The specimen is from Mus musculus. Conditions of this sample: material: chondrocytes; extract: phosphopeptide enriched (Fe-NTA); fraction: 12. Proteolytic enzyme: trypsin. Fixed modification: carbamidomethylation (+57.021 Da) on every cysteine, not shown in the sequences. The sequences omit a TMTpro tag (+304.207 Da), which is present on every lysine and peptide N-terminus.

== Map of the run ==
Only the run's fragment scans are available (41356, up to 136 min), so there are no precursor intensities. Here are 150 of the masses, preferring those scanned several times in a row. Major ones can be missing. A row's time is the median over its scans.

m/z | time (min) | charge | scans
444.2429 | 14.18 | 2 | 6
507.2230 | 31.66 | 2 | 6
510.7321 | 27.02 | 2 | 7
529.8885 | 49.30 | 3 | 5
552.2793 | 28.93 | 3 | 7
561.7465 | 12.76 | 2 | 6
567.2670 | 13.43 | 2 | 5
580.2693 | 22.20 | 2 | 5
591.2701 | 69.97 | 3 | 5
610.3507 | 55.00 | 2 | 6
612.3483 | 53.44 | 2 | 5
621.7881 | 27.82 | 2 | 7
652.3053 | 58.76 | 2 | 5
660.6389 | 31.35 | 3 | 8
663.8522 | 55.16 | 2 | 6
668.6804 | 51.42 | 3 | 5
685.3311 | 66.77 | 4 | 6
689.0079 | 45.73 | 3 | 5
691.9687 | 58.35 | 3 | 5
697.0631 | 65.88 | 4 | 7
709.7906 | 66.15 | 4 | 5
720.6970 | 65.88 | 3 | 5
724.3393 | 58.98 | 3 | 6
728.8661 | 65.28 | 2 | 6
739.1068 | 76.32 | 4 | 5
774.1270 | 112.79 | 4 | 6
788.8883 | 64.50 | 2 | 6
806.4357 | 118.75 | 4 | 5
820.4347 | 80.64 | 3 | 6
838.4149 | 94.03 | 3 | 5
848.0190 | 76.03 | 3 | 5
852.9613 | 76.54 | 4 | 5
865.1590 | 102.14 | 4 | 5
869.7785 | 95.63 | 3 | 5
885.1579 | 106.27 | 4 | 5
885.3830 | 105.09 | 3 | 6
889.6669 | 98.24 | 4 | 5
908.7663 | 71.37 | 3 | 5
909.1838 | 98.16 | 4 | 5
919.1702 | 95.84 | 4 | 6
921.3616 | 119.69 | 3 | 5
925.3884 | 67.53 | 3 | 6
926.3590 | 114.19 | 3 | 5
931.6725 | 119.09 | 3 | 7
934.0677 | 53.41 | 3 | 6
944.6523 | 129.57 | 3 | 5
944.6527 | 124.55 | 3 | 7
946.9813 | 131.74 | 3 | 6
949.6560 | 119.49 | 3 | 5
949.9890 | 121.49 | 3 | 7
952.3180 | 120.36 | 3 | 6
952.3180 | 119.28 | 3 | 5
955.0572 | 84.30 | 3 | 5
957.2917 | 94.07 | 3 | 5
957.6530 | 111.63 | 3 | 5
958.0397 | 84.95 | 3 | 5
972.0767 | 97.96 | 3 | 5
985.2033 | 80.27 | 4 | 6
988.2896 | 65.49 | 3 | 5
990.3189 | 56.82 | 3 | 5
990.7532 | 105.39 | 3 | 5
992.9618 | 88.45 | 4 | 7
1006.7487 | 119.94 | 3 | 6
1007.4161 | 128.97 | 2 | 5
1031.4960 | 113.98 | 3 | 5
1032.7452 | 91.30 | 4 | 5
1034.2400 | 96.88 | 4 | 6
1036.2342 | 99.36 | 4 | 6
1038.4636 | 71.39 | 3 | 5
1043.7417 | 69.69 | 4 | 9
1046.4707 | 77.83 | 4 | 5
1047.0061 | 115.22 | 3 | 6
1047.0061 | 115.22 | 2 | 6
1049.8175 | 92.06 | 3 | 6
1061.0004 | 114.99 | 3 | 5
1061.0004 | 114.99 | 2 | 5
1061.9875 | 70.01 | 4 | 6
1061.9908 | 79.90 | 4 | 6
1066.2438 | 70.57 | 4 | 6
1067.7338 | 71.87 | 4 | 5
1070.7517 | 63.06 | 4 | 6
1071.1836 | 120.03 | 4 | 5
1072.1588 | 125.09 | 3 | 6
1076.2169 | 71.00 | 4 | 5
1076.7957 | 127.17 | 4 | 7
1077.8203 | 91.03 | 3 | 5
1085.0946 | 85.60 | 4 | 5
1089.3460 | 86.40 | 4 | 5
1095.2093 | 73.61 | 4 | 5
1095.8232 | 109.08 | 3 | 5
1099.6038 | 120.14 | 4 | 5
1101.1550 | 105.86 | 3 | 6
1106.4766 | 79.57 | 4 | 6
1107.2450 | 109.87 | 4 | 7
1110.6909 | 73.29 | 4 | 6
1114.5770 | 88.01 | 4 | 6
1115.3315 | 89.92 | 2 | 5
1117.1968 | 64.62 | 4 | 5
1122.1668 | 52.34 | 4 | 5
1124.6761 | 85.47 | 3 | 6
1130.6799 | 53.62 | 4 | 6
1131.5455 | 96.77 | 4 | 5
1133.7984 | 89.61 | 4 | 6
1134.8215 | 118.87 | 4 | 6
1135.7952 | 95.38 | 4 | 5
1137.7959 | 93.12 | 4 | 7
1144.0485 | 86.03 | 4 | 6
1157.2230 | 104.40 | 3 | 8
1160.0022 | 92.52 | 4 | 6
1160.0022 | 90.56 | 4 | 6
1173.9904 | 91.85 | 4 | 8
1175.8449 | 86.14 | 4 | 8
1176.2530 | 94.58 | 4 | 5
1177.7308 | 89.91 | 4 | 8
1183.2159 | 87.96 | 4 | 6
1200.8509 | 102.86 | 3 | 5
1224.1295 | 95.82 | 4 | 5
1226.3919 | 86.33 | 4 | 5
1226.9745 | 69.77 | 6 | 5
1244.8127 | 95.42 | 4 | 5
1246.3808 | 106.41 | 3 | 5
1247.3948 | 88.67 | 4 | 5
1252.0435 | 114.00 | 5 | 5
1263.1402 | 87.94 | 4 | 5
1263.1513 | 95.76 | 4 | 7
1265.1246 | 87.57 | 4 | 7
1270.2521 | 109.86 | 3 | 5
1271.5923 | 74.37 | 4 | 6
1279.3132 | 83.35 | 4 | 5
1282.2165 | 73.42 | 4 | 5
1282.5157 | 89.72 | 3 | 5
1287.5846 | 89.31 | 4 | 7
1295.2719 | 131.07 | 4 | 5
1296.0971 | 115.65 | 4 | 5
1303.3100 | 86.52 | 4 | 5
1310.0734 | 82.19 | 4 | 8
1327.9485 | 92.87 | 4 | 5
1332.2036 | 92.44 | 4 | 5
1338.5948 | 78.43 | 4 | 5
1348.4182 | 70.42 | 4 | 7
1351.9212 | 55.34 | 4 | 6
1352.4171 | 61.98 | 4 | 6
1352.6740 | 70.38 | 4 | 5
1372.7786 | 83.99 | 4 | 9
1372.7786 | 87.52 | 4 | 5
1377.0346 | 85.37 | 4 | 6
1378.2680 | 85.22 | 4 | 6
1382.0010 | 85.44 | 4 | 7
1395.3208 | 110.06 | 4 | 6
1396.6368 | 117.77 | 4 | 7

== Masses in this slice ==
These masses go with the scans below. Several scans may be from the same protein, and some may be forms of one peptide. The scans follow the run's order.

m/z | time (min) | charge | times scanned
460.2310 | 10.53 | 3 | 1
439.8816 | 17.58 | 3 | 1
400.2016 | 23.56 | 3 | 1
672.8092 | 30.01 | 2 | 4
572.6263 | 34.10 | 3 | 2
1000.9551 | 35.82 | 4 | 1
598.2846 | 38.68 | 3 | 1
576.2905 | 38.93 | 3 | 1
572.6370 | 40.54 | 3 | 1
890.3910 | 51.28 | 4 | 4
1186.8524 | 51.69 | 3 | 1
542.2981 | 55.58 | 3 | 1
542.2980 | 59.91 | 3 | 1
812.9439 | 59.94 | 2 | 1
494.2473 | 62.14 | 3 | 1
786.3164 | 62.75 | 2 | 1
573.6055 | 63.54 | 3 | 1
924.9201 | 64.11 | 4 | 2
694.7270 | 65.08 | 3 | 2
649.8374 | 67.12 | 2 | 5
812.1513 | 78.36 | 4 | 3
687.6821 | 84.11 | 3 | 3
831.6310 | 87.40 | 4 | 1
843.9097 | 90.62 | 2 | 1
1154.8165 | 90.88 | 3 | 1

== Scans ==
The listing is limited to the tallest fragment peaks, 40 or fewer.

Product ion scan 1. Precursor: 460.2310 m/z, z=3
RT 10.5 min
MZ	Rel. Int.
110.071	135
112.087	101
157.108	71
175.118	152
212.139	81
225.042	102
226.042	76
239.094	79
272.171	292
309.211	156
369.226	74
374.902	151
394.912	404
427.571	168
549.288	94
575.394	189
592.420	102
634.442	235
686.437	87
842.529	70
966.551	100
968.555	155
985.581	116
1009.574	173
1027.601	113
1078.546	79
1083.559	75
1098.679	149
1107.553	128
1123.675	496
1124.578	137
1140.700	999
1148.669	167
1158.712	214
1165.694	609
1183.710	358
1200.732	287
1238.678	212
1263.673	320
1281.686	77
Annotated peaks: 427.57 [p-H3PO4^3], 309.21 [b2^2], 175.12 [y1], 112.09 [immonium R-NH3], 157.11 [y1-H2O]
Putative peptide: RRPS[Phospho]RS[Phospho]R
Confidence in the match: 25%
Not ruled out: something unlisted [75%]
From: Neurogenin-2 (Neurog2, P70447), if the peptide is right

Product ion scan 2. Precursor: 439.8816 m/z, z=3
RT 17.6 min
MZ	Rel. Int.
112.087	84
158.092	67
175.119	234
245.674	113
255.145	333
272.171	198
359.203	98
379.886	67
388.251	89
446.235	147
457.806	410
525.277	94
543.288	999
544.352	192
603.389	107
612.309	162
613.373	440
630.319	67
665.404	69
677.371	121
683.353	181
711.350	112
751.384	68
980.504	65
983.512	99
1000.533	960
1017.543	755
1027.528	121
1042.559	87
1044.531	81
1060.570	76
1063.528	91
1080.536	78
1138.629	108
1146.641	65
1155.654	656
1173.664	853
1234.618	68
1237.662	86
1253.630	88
Annotated peaks: 543.29 [y5], 255.15 [y2-NH3], 175.12 [y1], 272.17 [y2], 544.35 [b2-CH4SO], 612.31 [y6-H3PO4], 446.24 [y4], 677.37 [b3-H3PO4], 711.35 [b3-CH4SO], 359.20 [y3], 525.28 [y5-H2O], 112.09 [immonium R-NH3], 158.09 [y1-NH3]
Putative peptide: M[Oxidation]RS[Phospho]PSSPR
Confidence in the match: 99%
From: Actin, gamma, cytoplasmic 1 (Actg1, G3UZ07)

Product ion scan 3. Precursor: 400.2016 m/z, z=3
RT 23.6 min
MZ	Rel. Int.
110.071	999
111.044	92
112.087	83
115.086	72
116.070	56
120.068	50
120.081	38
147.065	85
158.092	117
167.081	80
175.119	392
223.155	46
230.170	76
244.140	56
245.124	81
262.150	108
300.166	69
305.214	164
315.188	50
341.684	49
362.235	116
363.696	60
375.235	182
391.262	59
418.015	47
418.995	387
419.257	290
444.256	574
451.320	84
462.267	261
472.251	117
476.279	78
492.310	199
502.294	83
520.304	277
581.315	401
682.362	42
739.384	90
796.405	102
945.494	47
Annotated peaks: 110.07 [immonium H], 444.26 [y4-H3PO4], 581.32 [y5-H3PO4], 175.12 [y1], 419.26 [b2], 520.30 [b3], 492.31 [a3], 375.24 [y3], 305.21 [cleaved tag], 158.09 [y1-NH3], 362.24 [b1], 262.15 [y2], 739.38 [y7-H3PO4], 112.09 [immonium R-NH3], 502.29 [b3-H2O], 245.12 [y2-NH3], 363.70 [b5-H3PO4^2], 391.26 [a2], 244.14 [y2-H2O], 341.68 [y6-H3PO4^2], 682.36 [y6-H3PO4]
Putative peptide: GGTHS[Phospho]LSR
Confidence in the match: 95%
From: Transmembrane protein 184B (Tmem184b, Q8BG09)

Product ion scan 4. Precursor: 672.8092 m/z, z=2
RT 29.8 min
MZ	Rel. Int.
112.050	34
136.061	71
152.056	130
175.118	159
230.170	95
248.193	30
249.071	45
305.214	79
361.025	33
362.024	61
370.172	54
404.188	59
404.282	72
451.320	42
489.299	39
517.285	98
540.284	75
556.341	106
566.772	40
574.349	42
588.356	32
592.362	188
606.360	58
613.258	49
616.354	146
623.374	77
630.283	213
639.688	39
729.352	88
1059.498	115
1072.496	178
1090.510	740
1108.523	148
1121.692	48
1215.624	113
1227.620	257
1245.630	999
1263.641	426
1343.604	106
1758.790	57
Annotated peaks: 630.28 [y5], 175.12 [y1], 729.35 [y6], 305.21 [cleaved tag], 404.19 [y3], 613.26 [y5-NH3]
Putative peptide: GS[Phospho]SVPENDR
Confidence in the match: 50%
Not ruled out: GSS[Phospho]VPENDR [35%]
The doubt is over which residue is modified.
From: Mitogen-activated protein kinase kinase kinase 4 (Map3k4, O08648)

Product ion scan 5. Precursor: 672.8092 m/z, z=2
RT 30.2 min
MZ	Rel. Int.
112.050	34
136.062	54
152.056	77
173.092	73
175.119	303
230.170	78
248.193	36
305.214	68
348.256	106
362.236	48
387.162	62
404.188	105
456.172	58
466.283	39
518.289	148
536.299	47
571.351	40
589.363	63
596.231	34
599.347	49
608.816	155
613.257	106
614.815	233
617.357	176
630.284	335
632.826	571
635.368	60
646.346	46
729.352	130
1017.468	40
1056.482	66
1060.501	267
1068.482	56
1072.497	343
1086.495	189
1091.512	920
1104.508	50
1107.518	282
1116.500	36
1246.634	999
Annotated peaks: 630.28 [y5], 175.12 [y1], 617.36 [b4-H3PO4], 518.29 [b3-H3PO4], 729.35 [y6], 613.26 [y5-NH3], 404.19 [y3], 305.21 [cleaved tag], 387.16 [y3-NH3], 456.17 [PEND internal], 362.24 [b1]
Putative peptide: GSS[Phospho]VPENDR
Confidence in the match: 70%
Not ruled out: GS[Phospho]SVPENDR [30%]
The doubt is over which residue is modified.
From: Mitogen-activated protein kinase kinase kinase 4 (Map3k4, O08648)

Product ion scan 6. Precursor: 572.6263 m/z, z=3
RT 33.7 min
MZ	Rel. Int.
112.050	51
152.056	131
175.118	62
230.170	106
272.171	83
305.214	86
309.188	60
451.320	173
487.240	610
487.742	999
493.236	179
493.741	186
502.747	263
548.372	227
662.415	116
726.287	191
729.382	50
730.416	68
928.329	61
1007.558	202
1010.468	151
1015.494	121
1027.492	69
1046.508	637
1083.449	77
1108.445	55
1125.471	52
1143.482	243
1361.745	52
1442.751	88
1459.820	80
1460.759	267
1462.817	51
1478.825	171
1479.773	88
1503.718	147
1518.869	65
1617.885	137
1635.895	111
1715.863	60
Annotated peaks: 451.32 [y1], 305.21 [cleaved tag], 309.19 [b3-H3PO4^2], 1715.86 [p]
Putative peptide: SRS[Phospho]MSSSGTK
Confidence in the match: 25%
Not ruled out: S[Phospho]RSMSSSGTK [20%]; something unlisted [55%]
The doubt is over which residue is modified.
From: Eukaryotic translation initiation factor 2-alpha kinase 3 (Eif2ak3, Q9Z2B5), if the peptide is right

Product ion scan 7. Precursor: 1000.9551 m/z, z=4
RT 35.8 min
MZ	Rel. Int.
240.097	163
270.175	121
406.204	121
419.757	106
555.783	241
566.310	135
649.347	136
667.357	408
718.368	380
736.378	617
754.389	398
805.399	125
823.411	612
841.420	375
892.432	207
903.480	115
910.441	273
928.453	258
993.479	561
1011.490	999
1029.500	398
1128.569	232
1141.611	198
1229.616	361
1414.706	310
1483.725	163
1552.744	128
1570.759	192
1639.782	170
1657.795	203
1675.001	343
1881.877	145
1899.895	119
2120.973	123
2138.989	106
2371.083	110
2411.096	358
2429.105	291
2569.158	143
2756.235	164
Annotated peaks: 1011.49 [b8-H2O], 736.38 [b5-H2O], 823.41 [b6-H2O], 667.36 [b4], 754.39 [b5], 1029.50 [b8], 841.42 [b6], 1229.62 [b10], 1414.71 [y11], 2429.11 [y21-H3PO4], 910.44 [b7-H2O], 928.45 [b7], 1128.57 [b9], 1657.80 [y14-H3PO4], 1141.61 [y8], 1570.76 [y13-H3PO4], 1483.73 [y12-H3PO4], 649.35 [b4-H2O], 566.31 [b3], 406.20 [y4], 1899.90 [y16-H3PO4], 419.76 [y5^2]
Putative peptide: SSSTSSSTVTSSAGSEQQNQSSS[Phospho]GSESTDKGSSR
Confidence in the match: 85%
Not ruled out: SSSTSSSTVTSSAGSEQQNQSS[Phospho]SGSESTDKGSSR [5%]
The doubt is over which residue is modified.
From: RING1 and YY1-binding protein (Rybp, Q8CCI5)

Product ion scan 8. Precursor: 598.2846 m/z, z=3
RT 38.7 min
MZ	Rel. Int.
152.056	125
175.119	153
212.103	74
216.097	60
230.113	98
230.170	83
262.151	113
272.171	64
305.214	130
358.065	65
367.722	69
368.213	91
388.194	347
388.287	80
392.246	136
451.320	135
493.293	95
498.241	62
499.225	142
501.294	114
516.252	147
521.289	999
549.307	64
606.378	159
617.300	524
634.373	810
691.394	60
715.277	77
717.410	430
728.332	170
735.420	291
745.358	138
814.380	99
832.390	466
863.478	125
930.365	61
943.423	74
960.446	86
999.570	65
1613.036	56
Annotated peaks: 521.29 [b2], 634.37 [b3], 617.30 [y6-H3PO4], 832.39 [y8-H3PO4], 717.41 [b4-H2O], 388.19 [y4-H3PO4], 735.42 [b4], 606.38 [a3], 175.12 [y1], 516.25 [y5-H3PO4], 745.36 [y7-H3PO4], 392.25 [b1], 305.21 [cleaved tag], 863.48 [b5], 262.15 [y2], 230.11 [TQ internal], 493.29 [a2], 960.45 [y9-H3PO4], 715.28 [y6], 212.10 [TQ-H2O internal], 930.37 [y8], 216.10 [QS internal]
Putative peptide: SELTQSQTQGS[Phospho]SR
Confidence in the match: 90%
Not ruled out: SELTQSQTQGSS[Phospho]R [5%]
The doubt is over which residue is modified.
From: Thyroid hormone receptor interactor 11 (Trip11, B2RY51)

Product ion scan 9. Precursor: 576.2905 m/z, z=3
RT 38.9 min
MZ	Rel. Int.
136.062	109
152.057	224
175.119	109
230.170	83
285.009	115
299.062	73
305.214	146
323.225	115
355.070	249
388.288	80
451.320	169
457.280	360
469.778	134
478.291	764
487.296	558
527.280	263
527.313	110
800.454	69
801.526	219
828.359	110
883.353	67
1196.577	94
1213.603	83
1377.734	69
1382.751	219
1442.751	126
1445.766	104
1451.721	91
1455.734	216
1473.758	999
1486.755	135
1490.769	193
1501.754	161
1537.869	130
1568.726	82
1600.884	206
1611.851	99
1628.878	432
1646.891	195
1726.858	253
Annotated peaks: nothing assigned
Putative peptide: not identified

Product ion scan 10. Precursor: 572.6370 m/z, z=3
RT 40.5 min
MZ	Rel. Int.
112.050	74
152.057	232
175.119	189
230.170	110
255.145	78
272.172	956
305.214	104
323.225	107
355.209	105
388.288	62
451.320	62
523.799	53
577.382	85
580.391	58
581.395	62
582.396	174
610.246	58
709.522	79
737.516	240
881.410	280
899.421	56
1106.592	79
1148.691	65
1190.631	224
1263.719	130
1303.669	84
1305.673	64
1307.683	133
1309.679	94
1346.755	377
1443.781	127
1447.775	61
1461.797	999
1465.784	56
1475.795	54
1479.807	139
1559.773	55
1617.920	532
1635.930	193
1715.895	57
Annotated peaks: 272.17 [y2], 1346.76 [b8-H3PO4], 881.41 [y9-H3PO4], 737.52 [b1], 175.12 [y1], 1263.72 [b7], 355.21 [y3-H3PO4], 305.21 [cleaved tag], 709.52 [a1], 255.15 [y2-NH3], 1148.69 [b6], 1715.90 [p]
Putative peptide: KPGAGEDT[Phospho]PR
Confidence in the match: 99%
From: Cyclin-G-associated kinase (Gak, Q99KY4)

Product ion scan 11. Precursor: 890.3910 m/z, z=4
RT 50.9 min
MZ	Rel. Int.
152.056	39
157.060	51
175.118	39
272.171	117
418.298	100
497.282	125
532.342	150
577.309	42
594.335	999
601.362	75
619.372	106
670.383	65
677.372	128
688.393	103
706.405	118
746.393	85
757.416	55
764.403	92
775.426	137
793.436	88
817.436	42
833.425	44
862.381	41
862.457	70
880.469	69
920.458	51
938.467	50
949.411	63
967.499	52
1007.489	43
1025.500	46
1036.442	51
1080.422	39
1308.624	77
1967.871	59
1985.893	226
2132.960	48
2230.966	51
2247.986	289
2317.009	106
Annotated peaks: 594.34 [y5], 2247.99 [b18], 1985.89 [b16], 532.34 [b2], 775.43 [b5-H2O], 677.37 [y6-H3PO4], 497.28 [y4], 706.41 [b4], 272.17 [y2], 2317.01 [b19-H2O], 619.37 [b3], 688.39 [b4-H2O], 418.30 [b1], 764.40 [y7-H3PO4], 793.44 [b5], 601.36 [b3-H2O], 862.46 [b6-H2O], 880.47 [b6], 949.41 [y8], 1967.87 [b16-H2O], 967.50 [b7], 1036.44 [y9], 2230.97 [b18-NH3], 938.47 [y9-H3PO4], 2132.96 [b17], 1025.50 [y10-H3PO4], 577.31 [y5-NH3], 862.38 [y7], 175.12 [y1]
Putative peptide: LNSSSSSSNSSNEREDFDSTSSSST[Phospho]PPQPR
Confidence in the match: 95%
Not ruled out: LNSSSSSSNSSNEREDFDSTSSSS[Phospho]TPPQPR [5%]
The doubt is over which residue is modified.
From: Cullin-4B (Cul4b, A2A432)

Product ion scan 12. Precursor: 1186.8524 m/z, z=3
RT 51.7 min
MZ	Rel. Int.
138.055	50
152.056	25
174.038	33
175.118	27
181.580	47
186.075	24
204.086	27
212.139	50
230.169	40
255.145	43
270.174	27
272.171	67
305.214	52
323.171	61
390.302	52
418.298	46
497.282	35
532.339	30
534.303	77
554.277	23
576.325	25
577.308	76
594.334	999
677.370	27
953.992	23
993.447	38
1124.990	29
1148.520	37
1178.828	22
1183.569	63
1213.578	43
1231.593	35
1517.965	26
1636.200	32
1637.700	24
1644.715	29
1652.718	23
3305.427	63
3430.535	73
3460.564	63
Same neutral mass as scan 11, in a different charge state. Recurring here: scan 11's b1, b2, y1, y2, y4 and y5.
Annotated peaks: 594.33 [y5], 577.31 [y5-NH3], 272.17 [y2], 323.17 [PPQ internal], 305.21 [cleaved tag], 390.30 [a1], 418.30 [b1], 1213.58 [y12-H3PO4], 255.15 [y2-NH3], 993.45 [b16^2], 497.28 [y4], 532.34 [b2], 175.12 [y1], 677.37 [y6-H3PO4]
Putative peptide: LNSSSSSSNSSNEREDFDSTSSSST[Phospho]PPQPR
Confidence in the match: 55%
Not ruled out: LNSSSSSSNSSNEREDFDS[Phospho]TSSSSTPPQPR [5%]; something unlisted [40%]
The doubt is over which residue is modified.
From: Cullin-4B (Cul4b, A2A432), if the peptide is right

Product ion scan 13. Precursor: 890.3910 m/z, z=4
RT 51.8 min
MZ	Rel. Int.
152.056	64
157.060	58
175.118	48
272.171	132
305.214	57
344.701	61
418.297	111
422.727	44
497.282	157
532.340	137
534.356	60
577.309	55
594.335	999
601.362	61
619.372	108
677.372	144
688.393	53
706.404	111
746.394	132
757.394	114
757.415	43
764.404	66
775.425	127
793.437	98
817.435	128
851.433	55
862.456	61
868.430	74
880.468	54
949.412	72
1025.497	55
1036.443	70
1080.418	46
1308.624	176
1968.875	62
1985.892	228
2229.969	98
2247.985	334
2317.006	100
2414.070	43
The same precursor as scan 11. Shared peaks include that scan's b16, b18, y1, y2, y4, y5, y8 and y9.
Annotated peaks: 594.34 [y5], 2247.99 [b18], 1985.89 [b16], 497.28 [y4], 677.37 [y6-H3PO4], 532.34 [b2], 272.17 [y2], 775.43 [b5-H2O], 418.30 [b1], 706.40 [b4], 619.37 [b3], 2317.01 [b19-H2O], 2229.97 [b18-H2O], 793.44 [b5], 949.41 [y8], 1036.44 [y9], 764.40 [y7-H3PO4], 1968.88 [b16-NH3], 862.46 [b6-H2O], 601.36 [b3-H2O], 305.21 [cleaved tag], 1025.50 [y10-H3PO4], 577.31 [y5-NH3], 851.43 [y8-H3PO4], 880.47 [b6], 688.39 [b4-H2O], 175.12 [y1]
Putative peptide: LNSSSSSSNSSNEREDFDSTSSSST[Phospho]PPQPR
Confidence in the match: 95%
From: Cullin-4B (Cul4b, A2A432)

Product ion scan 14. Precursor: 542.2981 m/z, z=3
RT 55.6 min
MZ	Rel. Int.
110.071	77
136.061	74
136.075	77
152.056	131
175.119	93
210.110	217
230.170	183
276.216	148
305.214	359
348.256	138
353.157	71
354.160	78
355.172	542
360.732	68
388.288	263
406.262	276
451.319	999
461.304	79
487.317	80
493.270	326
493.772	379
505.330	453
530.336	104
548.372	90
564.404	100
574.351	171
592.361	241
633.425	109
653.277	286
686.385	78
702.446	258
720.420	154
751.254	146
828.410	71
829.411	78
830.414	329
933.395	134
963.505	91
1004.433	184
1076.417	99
Annotated peaks: 451.32 [y1], 505.33 [b2], 305.21 [cleaved tag], 406.26 [b1], 592.36 [b3], 574.35 [b3-H2O], 720.42 [b4], 633.43 [y3-H3PO4], 564.40 [y2], 963.51 [b7-H3PO4], 487.32 [b2-H2O], 360.73 [y4-H3PO4^2]
Putative peptide: TVSQSSS[Phospho]LK
Confidence in the match: 70%
Not ruled out: TVSQSS[Phospho]SLK [20%]; TVSQS[Phospho]SSLK [5%]
The doubt is over which residue is modified.
From: AF4/FMR2 family member 4 (Aff4, Q9ESC8)

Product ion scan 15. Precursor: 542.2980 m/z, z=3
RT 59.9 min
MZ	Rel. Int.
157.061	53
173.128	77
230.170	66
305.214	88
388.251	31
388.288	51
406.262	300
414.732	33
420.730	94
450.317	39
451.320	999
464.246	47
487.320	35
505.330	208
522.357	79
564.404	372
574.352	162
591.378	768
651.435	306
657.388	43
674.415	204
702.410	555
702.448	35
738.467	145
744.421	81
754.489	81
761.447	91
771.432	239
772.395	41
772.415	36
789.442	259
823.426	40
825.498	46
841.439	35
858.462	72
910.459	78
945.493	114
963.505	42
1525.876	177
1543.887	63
Annotated peaks: 451.32 [y1], 702.41 [b4-H3PO4], 564.40 [y2], 651.44 [y3], 406.26 [b1], 789.44 [b5-H3PO4], 505.33 [b2], 574.35 [b3-H3PO4], 738.47 [y4], 305.21 [cleaved tag], 825.50 [y5], 963.51 [b7-H3PO4], 487.32 [b2-H2O]
Putative peptide: TVS[Phospho]QSSSLK
Confidence in the match: 99%
From: AF4/FMR2 family member 4 (Aff4, Q9ESC8)

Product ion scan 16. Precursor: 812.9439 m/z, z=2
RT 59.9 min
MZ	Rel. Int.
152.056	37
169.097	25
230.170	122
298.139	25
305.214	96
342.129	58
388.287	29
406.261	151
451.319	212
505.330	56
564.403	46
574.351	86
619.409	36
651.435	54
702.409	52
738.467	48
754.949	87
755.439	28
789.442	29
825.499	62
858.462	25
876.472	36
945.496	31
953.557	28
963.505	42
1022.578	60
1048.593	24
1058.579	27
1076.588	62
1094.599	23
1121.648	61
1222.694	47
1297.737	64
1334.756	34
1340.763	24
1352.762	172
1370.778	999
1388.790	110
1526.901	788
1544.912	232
Same neutral mass as scan 15, in a different charge state and at about the same time. Recurring here: scan 15's b1, b2, y1, y2, y3, y4 and y5.
Annotated peaks: 451.32 [y1], 406.26 [b1], 305.21 [cleaved tag], 574.35 [b3-H3PO4], 825.50 [y5], 1076.59 [b8-H3PO4], 1121.65 [y8-H3PO4], 1022.58 [y7-H3PO4], 505.33 [b2], 651.44 [y3], 702.41 [b4-H3PO4], 738.47 [y4], 564.40 [y2], 963.51 [b7-H3PO4], 876.47 [b6-H3PO4], 789.44 [b5-H3PO4], 953.56 [y6]
Putative peptide: TVS[Phospho]QSSSLK
Confidence in the match: 99%
From: AF4/FMR2 family member 4 (Aff4, Q9ESC8)

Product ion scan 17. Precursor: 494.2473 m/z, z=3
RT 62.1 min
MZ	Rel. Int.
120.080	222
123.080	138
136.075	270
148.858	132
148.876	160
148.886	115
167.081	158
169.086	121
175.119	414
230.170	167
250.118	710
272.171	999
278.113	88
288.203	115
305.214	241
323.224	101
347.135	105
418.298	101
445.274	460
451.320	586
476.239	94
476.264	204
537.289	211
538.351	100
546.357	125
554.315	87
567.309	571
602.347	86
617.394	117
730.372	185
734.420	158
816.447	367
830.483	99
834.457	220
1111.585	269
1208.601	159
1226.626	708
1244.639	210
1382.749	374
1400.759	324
Annotated peaks: 272.17 [y2], 567.31 [b2], 175.12 [y1], 816.45 [y7-H3PO4], 136.08 [immonium Y], 1111.59 [b7-H3PO4], 305.21 [cleaved tag], 120.08 [immonium F], 476.26 [YVGR internal], 730.37 [b3], 554.32 [y5-H3PO4]
Putative peptide: FDYVGRS[Phospho]PR
Confidence in the match: 99%
From: SLIT-ROBO Rho GTPase-activating protein 3 (Srgap3, Q812A2)

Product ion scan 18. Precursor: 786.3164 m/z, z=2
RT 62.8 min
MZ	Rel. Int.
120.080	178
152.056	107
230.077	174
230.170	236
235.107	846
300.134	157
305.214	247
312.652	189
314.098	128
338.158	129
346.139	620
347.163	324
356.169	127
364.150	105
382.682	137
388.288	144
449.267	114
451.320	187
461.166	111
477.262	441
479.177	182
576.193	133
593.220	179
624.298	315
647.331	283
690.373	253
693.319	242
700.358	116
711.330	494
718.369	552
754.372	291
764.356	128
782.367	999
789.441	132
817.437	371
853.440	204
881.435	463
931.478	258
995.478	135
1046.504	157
Annotated peaks: 782.37 [b5], 235.11 [y2-H3PO4], 718.37 [b5-CH4SO], 711.33 [b4], 881.44 [b6], 477.26 [b2], 817.44 [b6-CH4SO], 624.30 [b3], 754.37 [a5], 647.33 [b4-CH4SO], 931.48 [b7-CH4SO], 305.21 [cleaved tag], 693.32 [b4-H2O], 853.44 [a6], 479.18 [y4-H3PO4], 593.22 [y5-H3PO4], 120.08 [immonium F], 230.08 [ND internal], 1046.50 [b8-CH4SO], 995.48 [b7], 764.36 [b5-H2O], 449.27 [a2], 364.15 [y3-H3PO4]
Putative peptide: GDM[Oxidation]SAVNDES[Phospho]F
Confidence in the match: 99%
From: RING1 and YY1-binding protein (Rybp, Q8CCI5)

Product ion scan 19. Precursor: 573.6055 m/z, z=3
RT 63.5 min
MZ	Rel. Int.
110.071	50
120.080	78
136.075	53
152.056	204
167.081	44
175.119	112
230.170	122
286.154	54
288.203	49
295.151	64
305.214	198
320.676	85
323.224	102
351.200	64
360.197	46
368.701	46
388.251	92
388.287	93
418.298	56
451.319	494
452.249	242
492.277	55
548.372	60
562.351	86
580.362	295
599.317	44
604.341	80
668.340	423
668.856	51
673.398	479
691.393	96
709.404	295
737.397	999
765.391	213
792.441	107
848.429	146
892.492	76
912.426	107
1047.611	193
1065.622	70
Annotated peaks: 451.32 [y1], 668.34 [b3-H3PO4], 580.36 [y2], 709.40 [y3], 452.25 [b1], 765.39 [b4-H3PO4], 305.21 [cleaved tag], 792.44 [y4-CH4SO], 912.43 [b5-H3PO4], 691.39 [y3-H2O], 562.35 [y2-H2O], 120.08 [immonium F], 599.32 [b2]
Putative peptide: M[Oxidation]FS[Phospho]PM[Oxidation]EEK
Confidence in the match: 99%
From: AF4/FMR2 family member 4 (Aff4, Q9ESC8)

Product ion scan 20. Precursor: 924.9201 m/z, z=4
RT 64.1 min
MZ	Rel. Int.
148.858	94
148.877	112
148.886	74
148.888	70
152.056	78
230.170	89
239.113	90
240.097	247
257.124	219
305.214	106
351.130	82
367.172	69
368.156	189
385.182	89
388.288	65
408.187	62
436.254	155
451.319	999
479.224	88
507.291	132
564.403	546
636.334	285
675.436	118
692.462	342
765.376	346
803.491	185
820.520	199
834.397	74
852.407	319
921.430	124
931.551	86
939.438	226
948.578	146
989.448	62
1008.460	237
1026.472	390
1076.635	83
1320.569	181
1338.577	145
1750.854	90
Annotated peaks: 451.32 [y1], 564.40 [y2], 1026.47 [b7], 765.38 [b4], 692.46 [y3], 852.41 [b5], 636.33 [b3], 1008.46 [b7-H2O], 939.44 [b6], 257.12 [QQ internal], 820.52 [y4], 803.49 [y4-NH3], 436.25 [b1], 948.58 [y5], 507.29 [b2], 921.43 [b6-H2O], 675.44 [y3-NH3], 305.21 [cleaved tag], 385.18 [QQQ internal], 931.55 [y5-NH3], 1076.64 [y6], 834.40 [b5-H2O]
Putative peptide: MAEESSSSS[Phospho]SSSS[Phospho]PTAATSQQQQQQQLK
Confidence in the match: 10%
Not ruled out: MAEESSSSSS[Phospho]SSS[Phospho]PTAATSQQQQQQQLK [10%]; MAEESSSSSSS[Phospho]SS[Phospho]PTAATSQQQQQQQLK [5%]; MAEESSSSSSSS[Phospho]S[Phospho]PTAATSQQQQQQQLK [5%]; something unlisted [70%]
The doubt is over which residue is modified.
From: Cullin-4B (Cul4b, A2A432), if the peptide is right

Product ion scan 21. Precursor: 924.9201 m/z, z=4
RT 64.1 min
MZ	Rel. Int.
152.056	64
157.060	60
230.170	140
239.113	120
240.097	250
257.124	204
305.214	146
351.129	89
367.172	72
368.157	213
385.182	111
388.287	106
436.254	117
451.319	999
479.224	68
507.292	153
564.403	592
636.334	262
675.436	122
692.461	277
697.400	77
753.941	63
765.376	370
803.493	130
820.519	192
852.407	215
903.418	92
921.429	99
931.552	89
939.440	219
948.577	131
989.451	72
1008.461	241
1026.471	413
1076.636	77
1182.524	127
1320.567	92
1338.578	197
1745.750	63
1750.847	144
Annotated peaks: 451.32 [y1], 564.40 [y2], 1026.47 [b7], 765.38 [b4], 692.46 [y3], 636.33 [b3], 1008.46 [b7-H2O], 939.44 [b6], 852.41 [b5], 257.12 [QQ internal], 820.52 [y4], 507.29 [b2], 305.21 [cleaved tag], 948.58 [y5], 803.49 [y4-NH3], 1182.52 [b9-H3PO4], 675.44 [y3-NH3], 436.25 [b1], 385.18 [QQQ internal], 921.43 [b6-H2O], 931.55 [y5-NH3], 1076.64 [y6]
Putative peptide: MAEESSSSS[Phospho]SSSS[Phospho]PTAATSQQQQQQQLK
Confidence in the match: 10%
Not ruled out: MAEESSSSSSS[Phospho]SS[Phospho]PTAATSQQQQQQQLK [10%]; MAEESSSSSSSS[Phospho]S[Phospho]PTAATSQQQQQQQLK [10%]; MAEESSSSSSSSS[Phospho]PTAATS[Phospho]QQQQQQQLK [5%]; something unlisted [65%]
The doubt is over which residue is modified.
From: Cullin-4B (Cul4b, A2A432), if the peptide is right

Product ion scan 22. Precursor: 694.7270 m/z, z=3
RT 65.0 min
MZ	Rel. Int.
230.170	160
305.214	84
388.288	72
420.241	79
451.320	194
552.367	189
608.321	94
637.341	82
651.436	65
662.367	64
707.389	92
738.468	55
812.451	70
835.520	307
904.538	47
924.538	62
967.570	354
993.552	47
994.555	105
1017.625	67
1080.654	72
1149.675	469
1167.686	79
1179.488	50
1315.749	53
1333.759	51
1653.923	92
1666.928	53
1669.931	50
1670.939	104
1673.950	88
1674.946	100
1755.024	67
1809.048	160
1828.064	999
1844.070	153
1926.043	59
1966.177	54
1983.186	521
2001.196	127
Annotated peaks: 1149.68 [b5-H3PO4], 967.57 [b3], 835.52 [y5], 451.32 [y1], 552.37 [y2], 305.21 [cleaved tag], 420.24 [b1], 1080.65 [b4], 1017.63 [y7-H3PO4], 651.44 [y3], 738.47 [y4], 1333.76 [b7-H3PO4], 904.54 [y6-H3PO4]
Putative peptide: DKDIS[Phospho]PSVTK
Confidence in the match: 98%
From: RING1 and YY1-binding protein (Rybp, Q8CCI5)

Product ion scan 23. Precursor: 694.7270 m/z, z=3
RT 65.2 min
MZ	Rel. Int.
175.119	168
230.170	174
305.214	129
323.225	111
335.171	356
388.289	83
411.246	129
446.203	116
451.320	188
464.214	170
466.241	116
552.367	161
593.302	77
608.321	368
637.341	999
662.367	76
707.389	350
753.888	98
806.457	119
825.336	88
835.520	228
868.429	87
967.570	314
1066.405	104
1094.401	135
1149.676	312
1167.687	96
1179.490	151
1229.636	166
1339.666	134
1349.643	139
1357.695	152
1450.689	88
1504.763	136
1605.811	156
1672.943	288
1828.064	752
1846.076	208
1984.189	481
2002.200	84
Same precursor as scan 22 and at about the same time. Shared peaks include scan 22's b3, y1, y2 and y5.
Annotated peaks: 967.57 [b3], 1149.68 [b5-H3PO4], 835.52 [y5], 451.32 [y1], 1229.64 [b5-H2O], 552.37 [y2], 305.21 [cleaved tag]
Putative peptide: DKDIS[Phospho]PSVTK
Confidence in the match: 80%
Not ruled out: DKDISPS[Phospho]VTK [10%]
The doubt is over which residue is modified.
From: RING1 and YY1-binding protein (Rybp, Q8CCI5)

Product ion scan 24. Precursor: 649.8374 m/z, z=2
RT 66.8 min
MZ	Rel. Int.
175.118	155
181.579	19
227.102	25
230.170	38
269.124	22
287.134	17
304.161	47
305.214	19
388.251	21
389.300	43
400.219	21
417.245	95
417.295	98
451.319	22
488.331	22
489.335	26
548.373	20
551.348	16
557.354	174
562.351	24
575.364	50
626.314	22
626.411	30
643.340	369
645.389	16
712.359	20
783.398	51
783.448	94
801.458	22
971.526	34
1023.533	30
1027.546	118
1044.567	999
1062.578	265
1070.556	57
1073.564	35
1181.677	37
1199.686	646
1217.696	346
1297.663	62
Annotated peaks: 643.34 [y5], 175.12 [y1], 417.25 [y3], 783.40 [y7-H3PO4], 304.16 [y2], 489.34 [b2], 626.31 [y5-NH3], 400.22 [y3-NH3], 712.36 [y6-H3PO4], 305.21 [cleaved tag], 287.13 [y2-NH3]
Putative peptide: LAS[Phospho]PELER
Confidence in the match: 99%
From: Transcription factor Jun (Jun, P05627) (or a close relative)

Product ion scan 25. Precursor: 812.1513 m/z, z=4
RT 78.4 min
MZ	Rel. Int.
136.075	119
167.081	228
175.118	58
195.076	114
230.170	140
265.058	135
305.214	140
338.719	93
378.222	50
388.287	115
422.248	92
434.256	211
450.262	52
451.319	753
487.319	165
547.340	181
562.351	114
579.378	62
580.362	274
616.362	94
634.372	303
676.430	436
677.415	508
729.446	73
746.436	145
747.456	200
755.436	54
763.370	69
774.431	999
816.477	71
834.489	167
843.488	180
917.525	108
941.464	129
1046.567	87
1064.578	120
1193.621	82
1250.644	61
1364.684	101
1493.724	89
Annotated peaks: 451.32 [y1], 676.43 [y3], 487.32 [b2-H3PO4], 305.21 [cleaved tag], 136.08 [immonium Y], 562.35 [y2-NH3], 338.72 [y3^2], 579.38 [y2], 755.44 [b5-H3PO4]
Putative peptide: LS[Phospho]PGNSGSYSSGGSSASASGSSVTIPQK
Confidence in the match: 60%
Not ruled out: something unlisted [40%]
From: AF4/FMR2 family member 4 (Aff4, Q9ESC8), if the peptide is right

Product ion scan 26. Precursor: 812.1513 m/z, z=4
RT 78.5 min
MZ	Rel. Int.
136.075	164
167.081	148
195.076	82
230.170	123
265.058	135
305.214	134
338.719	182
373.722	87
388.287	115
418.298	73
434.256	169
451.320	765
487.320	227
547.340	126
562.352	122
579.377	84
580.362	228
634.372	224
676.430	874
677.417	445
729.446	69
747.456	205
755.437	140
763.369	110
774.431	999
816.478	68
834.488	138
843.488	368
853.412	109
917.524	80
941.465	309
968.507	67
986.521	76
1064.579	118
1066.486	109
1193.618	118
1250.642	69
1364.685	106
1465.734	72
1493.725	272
Annotated peaks: 676.43 [y3], 451.32 [y1], 487.32 [b2-H3PO4], 338.72 [y3^2], 136.08 [immonium Y], 755.44 [b5-H3PO4], 305.21 [cleaved tag], 562.35 [y2-NH3], 1066.49 [b8-H2O], 853.41 [b5], 579.38 [y2], 986.52 [b8-H3PO4], 418.30 [b1]
Putative peptide: LS[Phospho]PGNSGSYSSGGSSASASGSSVTIPQK
Confidence in the match: 90%
From: AF4/FMR2 family member 4 (Aff4, Q9ESC8)

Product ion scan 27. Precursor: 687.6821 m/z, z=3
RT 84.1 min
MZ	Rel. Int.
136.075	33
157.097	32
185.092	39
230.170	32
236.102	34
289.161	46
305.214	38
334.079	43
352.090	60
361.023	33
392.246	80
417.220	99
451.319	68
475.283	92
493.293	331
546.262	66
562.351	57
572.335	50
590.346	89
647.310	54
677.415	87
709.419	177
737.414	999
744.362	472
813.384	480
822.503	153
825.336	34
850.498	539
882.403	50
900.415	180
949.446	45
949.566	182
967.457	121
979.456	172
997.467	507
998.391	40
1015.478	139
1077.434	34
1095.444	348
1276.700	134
Annotated peaks: nothing assigned
Putative peptide: no reliable match

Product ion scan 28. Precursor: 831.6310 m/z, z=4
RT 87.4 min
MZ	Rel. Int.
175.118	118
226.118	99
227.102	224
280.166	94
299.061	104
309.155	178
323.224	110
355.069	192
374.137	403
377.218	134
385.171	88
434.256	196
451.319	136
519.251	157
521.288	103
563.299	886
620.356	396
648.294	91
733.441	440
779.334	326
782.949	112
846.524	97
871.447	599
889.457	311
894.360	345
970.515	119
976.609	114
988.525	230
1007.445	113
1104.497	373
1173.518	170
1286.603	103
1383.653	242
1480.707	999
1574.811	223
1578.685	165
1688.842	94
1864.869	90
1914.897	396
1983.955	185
Annotated peaks: 1480.71 [y13-H3PO4], 563.30 [b2], 871.45 [b5-H2O], 374.14 [PEM[Oxidation] internal], 1104.50 [y9], 894.36 [y7], 779.33 [y6], 889.46 [b5], 1383.65 [y12-H3PO4], 988.53 [b6], 227.10 [EP internal], 434.26 [b1], 1173.52 [y10-H3PO4], 1578.69 [y13], 519.25 [y4], 970.52 [b6-H2O], 175.12 [y1], 1007.45 [y8], 1286.60 [y11-H3PO4], 226.12 [PQ internal], 648.29 [y5], 1864.87 [y17-H3PO4], 385.17 [PGET internal]
Putative peptide: EEPQTVPEM[Oxidation]PGETPPLS[Phospho]PIDMESQER
Confidence in the match: 99%
From: Transcription factor Jun (Jun, P05627)

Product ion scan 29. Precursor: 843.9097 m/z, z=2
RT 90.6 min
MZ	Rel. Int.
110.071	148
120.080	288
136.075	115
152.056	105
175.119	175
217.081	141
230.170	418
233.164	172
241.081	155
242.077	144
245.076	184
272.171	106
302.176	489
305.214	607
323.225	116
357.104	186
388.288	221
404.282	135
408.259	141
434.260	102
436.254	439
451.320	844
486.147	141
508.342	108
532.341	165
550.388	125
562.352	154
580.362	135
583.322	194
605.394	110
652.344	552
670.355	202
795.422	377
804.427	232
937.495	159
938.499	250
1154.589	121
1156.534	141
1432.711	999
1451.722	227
Annotated peaks: 451.32 [y1], 305.21 [cleaved tag], 652.34 [b3-H3PO4], 436.25 [b1], 120.08 [immonium F], 583.32 [b2], 937.50 [y5], 562.35 [y2-H2O], 408.26 [a1], 580.36 [y2]
Putative peptide: MFS[Phospho]PMEEK
Confidence in the match: 99%
From: AF4/FMR2 family member 4 (Aff4, Q9ESC8)

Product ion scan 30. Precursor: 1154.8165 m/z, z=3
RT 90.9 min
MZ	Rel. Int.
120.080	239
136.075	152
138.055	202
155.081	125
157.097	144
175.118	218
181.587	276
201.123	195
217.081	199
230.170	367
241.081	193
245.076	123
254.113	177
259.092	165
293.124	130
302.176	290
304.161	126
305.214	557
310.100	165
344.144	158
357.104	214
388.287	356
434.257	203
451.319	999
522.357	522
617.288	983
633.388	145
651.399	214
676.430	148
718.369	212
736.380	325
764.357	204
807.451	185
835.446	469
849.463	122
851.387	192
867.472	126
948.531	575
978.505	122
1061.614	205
Annotated peaks: 617.29 [y5], 948.53 [b6], 305.21 [cleaved tag], 835.45 [b5], 736.38 [b4], 120.08 [immonium F], 175.12 [y1], 718.37 [b4-H2O], 1061.61 [b7], 764.36 [y6], 434.26 [b1], 851.39 [y7], 807.45 [a5], 304.16 [y2]
Putative peptide: ESQSVLIADGDGS[Phospho]EVS[Phospho]DEEEASFPSEER
Confidence in the match: 60%
Not ruled out: ESQSVLIADGDGSEVS[Phospho]DEEEAS[Phospho]FPSEER [15%]; ESQSVLIADGDGS[Phospho]EVSDEEEAS[Phospho]FPSEER [10%]
The doubt is over which residue is modified.
From: Cyclin-G-associated kinase (Gak, Q99KY4)

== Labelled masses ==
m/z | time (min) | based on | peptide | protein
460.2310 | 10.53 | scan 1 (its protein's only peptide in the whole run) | RRPS[Phospho]RS[Phospho]R (only a guess) | Neurog2, if the peptide is right (rests on one peptide)
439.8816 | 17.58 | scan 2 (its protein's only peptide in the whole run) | M[Oxidation]RS[Phospho]PSSPR | Actg1 (rests on one peptide)
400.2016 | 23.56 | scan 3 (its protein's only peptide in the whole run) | GGTHS[Phospho]LSR | Tmem184b (rests on one peptide)
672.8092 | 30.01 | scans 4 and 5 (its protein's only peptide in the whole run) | GSS[Phospho]VPENDR (site uncertain) | Map3k4 (rests on one peptide)
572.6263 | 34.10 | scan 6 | SRS[Phospho]MSSSGTK (only a guess) | Eif2ak3, if the peptide is right
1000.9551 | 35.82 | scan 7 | SSSTSSSTVTSSAGSEQQNQSSS[Phospho]GSESTDKGSSR (site uncertain) | Rybp
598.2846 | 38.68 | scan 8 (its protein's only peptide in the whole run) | SELTQSQTQGS[Phospho]SR (site uncertain) | Trip11 (rests on one peptide)
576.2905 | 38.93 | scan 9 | unknown | -
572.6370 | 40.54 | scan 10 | KPGAGEDT[Phospho]PR | Gak
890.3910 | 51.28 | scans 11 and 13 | LNSSSSSSNSSNEREDFDSTSSSST[Phospho]PPQPR (site uncertain) | Cul4b
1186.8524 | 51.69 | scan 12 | LNSSSSSSNSSNEREDFDSTSSSST[Phospho]PPQPR (uncertain) | Cul4b, if the peptide is right
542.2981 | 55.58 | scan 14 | TVSQSSS[Phospho]LK (site uncertain) | Aff4
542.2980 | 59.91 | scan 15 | TVS[Phospho]QSSSLK | Aff4
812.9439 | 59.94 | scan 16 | TVS[Phospho]QSSSLK | Aff4
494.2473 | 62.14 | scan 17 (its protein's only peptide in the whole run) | FDYVGRS[Phospho]PR | Srgap3 (rests on one peptide)
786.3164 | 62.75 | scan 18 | GDM[Oxidation]SAVNDES[Phospho]F | Rybp
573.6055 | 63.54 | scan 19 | M[Oxidation]FS[Phospho]PM[Oxidation]EEK | Aff4
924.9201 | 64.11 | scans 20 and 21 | MAEESSSSS[Phospho]SSSS[Phospho]PTAATSQQQQQQQLK (only a guess) | Cul4b, if the peptide is right
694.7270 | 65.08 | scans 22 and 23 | DKDIS[Phospho]PSVTK | Rybp
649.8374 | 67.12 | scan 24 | LAS[Phospho]PELER | Jun (or a close relative)
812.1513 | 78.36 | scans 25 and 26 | LS[Phospho]PGNSGSYSSGGSSASASGSSVTIPQK | Aff4
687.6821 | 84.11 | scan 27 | unknown | -
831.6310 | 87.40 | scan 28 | EEPQTVPEM[Oxidation]PGETPPLS[Phospho]PIDMESQER | Jun
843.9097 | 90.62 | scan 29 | MFS[Phospho]PMEEK | Aff4
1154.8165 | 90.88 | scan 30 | ESQSVLIADGDGS[Phospho]EVS[Phospho]DEEEASFPSEER (site uncertain) | Gak

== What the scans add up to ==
- Scans 7, 18, 22 and 23: 3 peptides of RING1 and YY1-binding protein (Rybp, Q8CCI5). These scans cover residues 95-104, 179-212 and 218-228 of its 228 residues.
- Scans 10 and 30: 2 peptides of Cyclin-G-associated kinase (Gak, Q99KY4). These scans cover residues 812-849 of its 1305 residues.
- Scans 14, 15, 16, 19, 26 and 29: 3 peptides of AF4/FMR2 family member 4 (Aff4, Q9ESC8). These scans cover residues 687-694, 829-837 and 1058-1085 of its 1160 residues. Scan 25 may belong here too.
- Scans 24 and 28: 2 peptides of Transcription factor Jun (Jun, P05627). These scans cover residues 71-78 and 230-255 of its 334 residues. 1 of the peptides could also come from a close relative.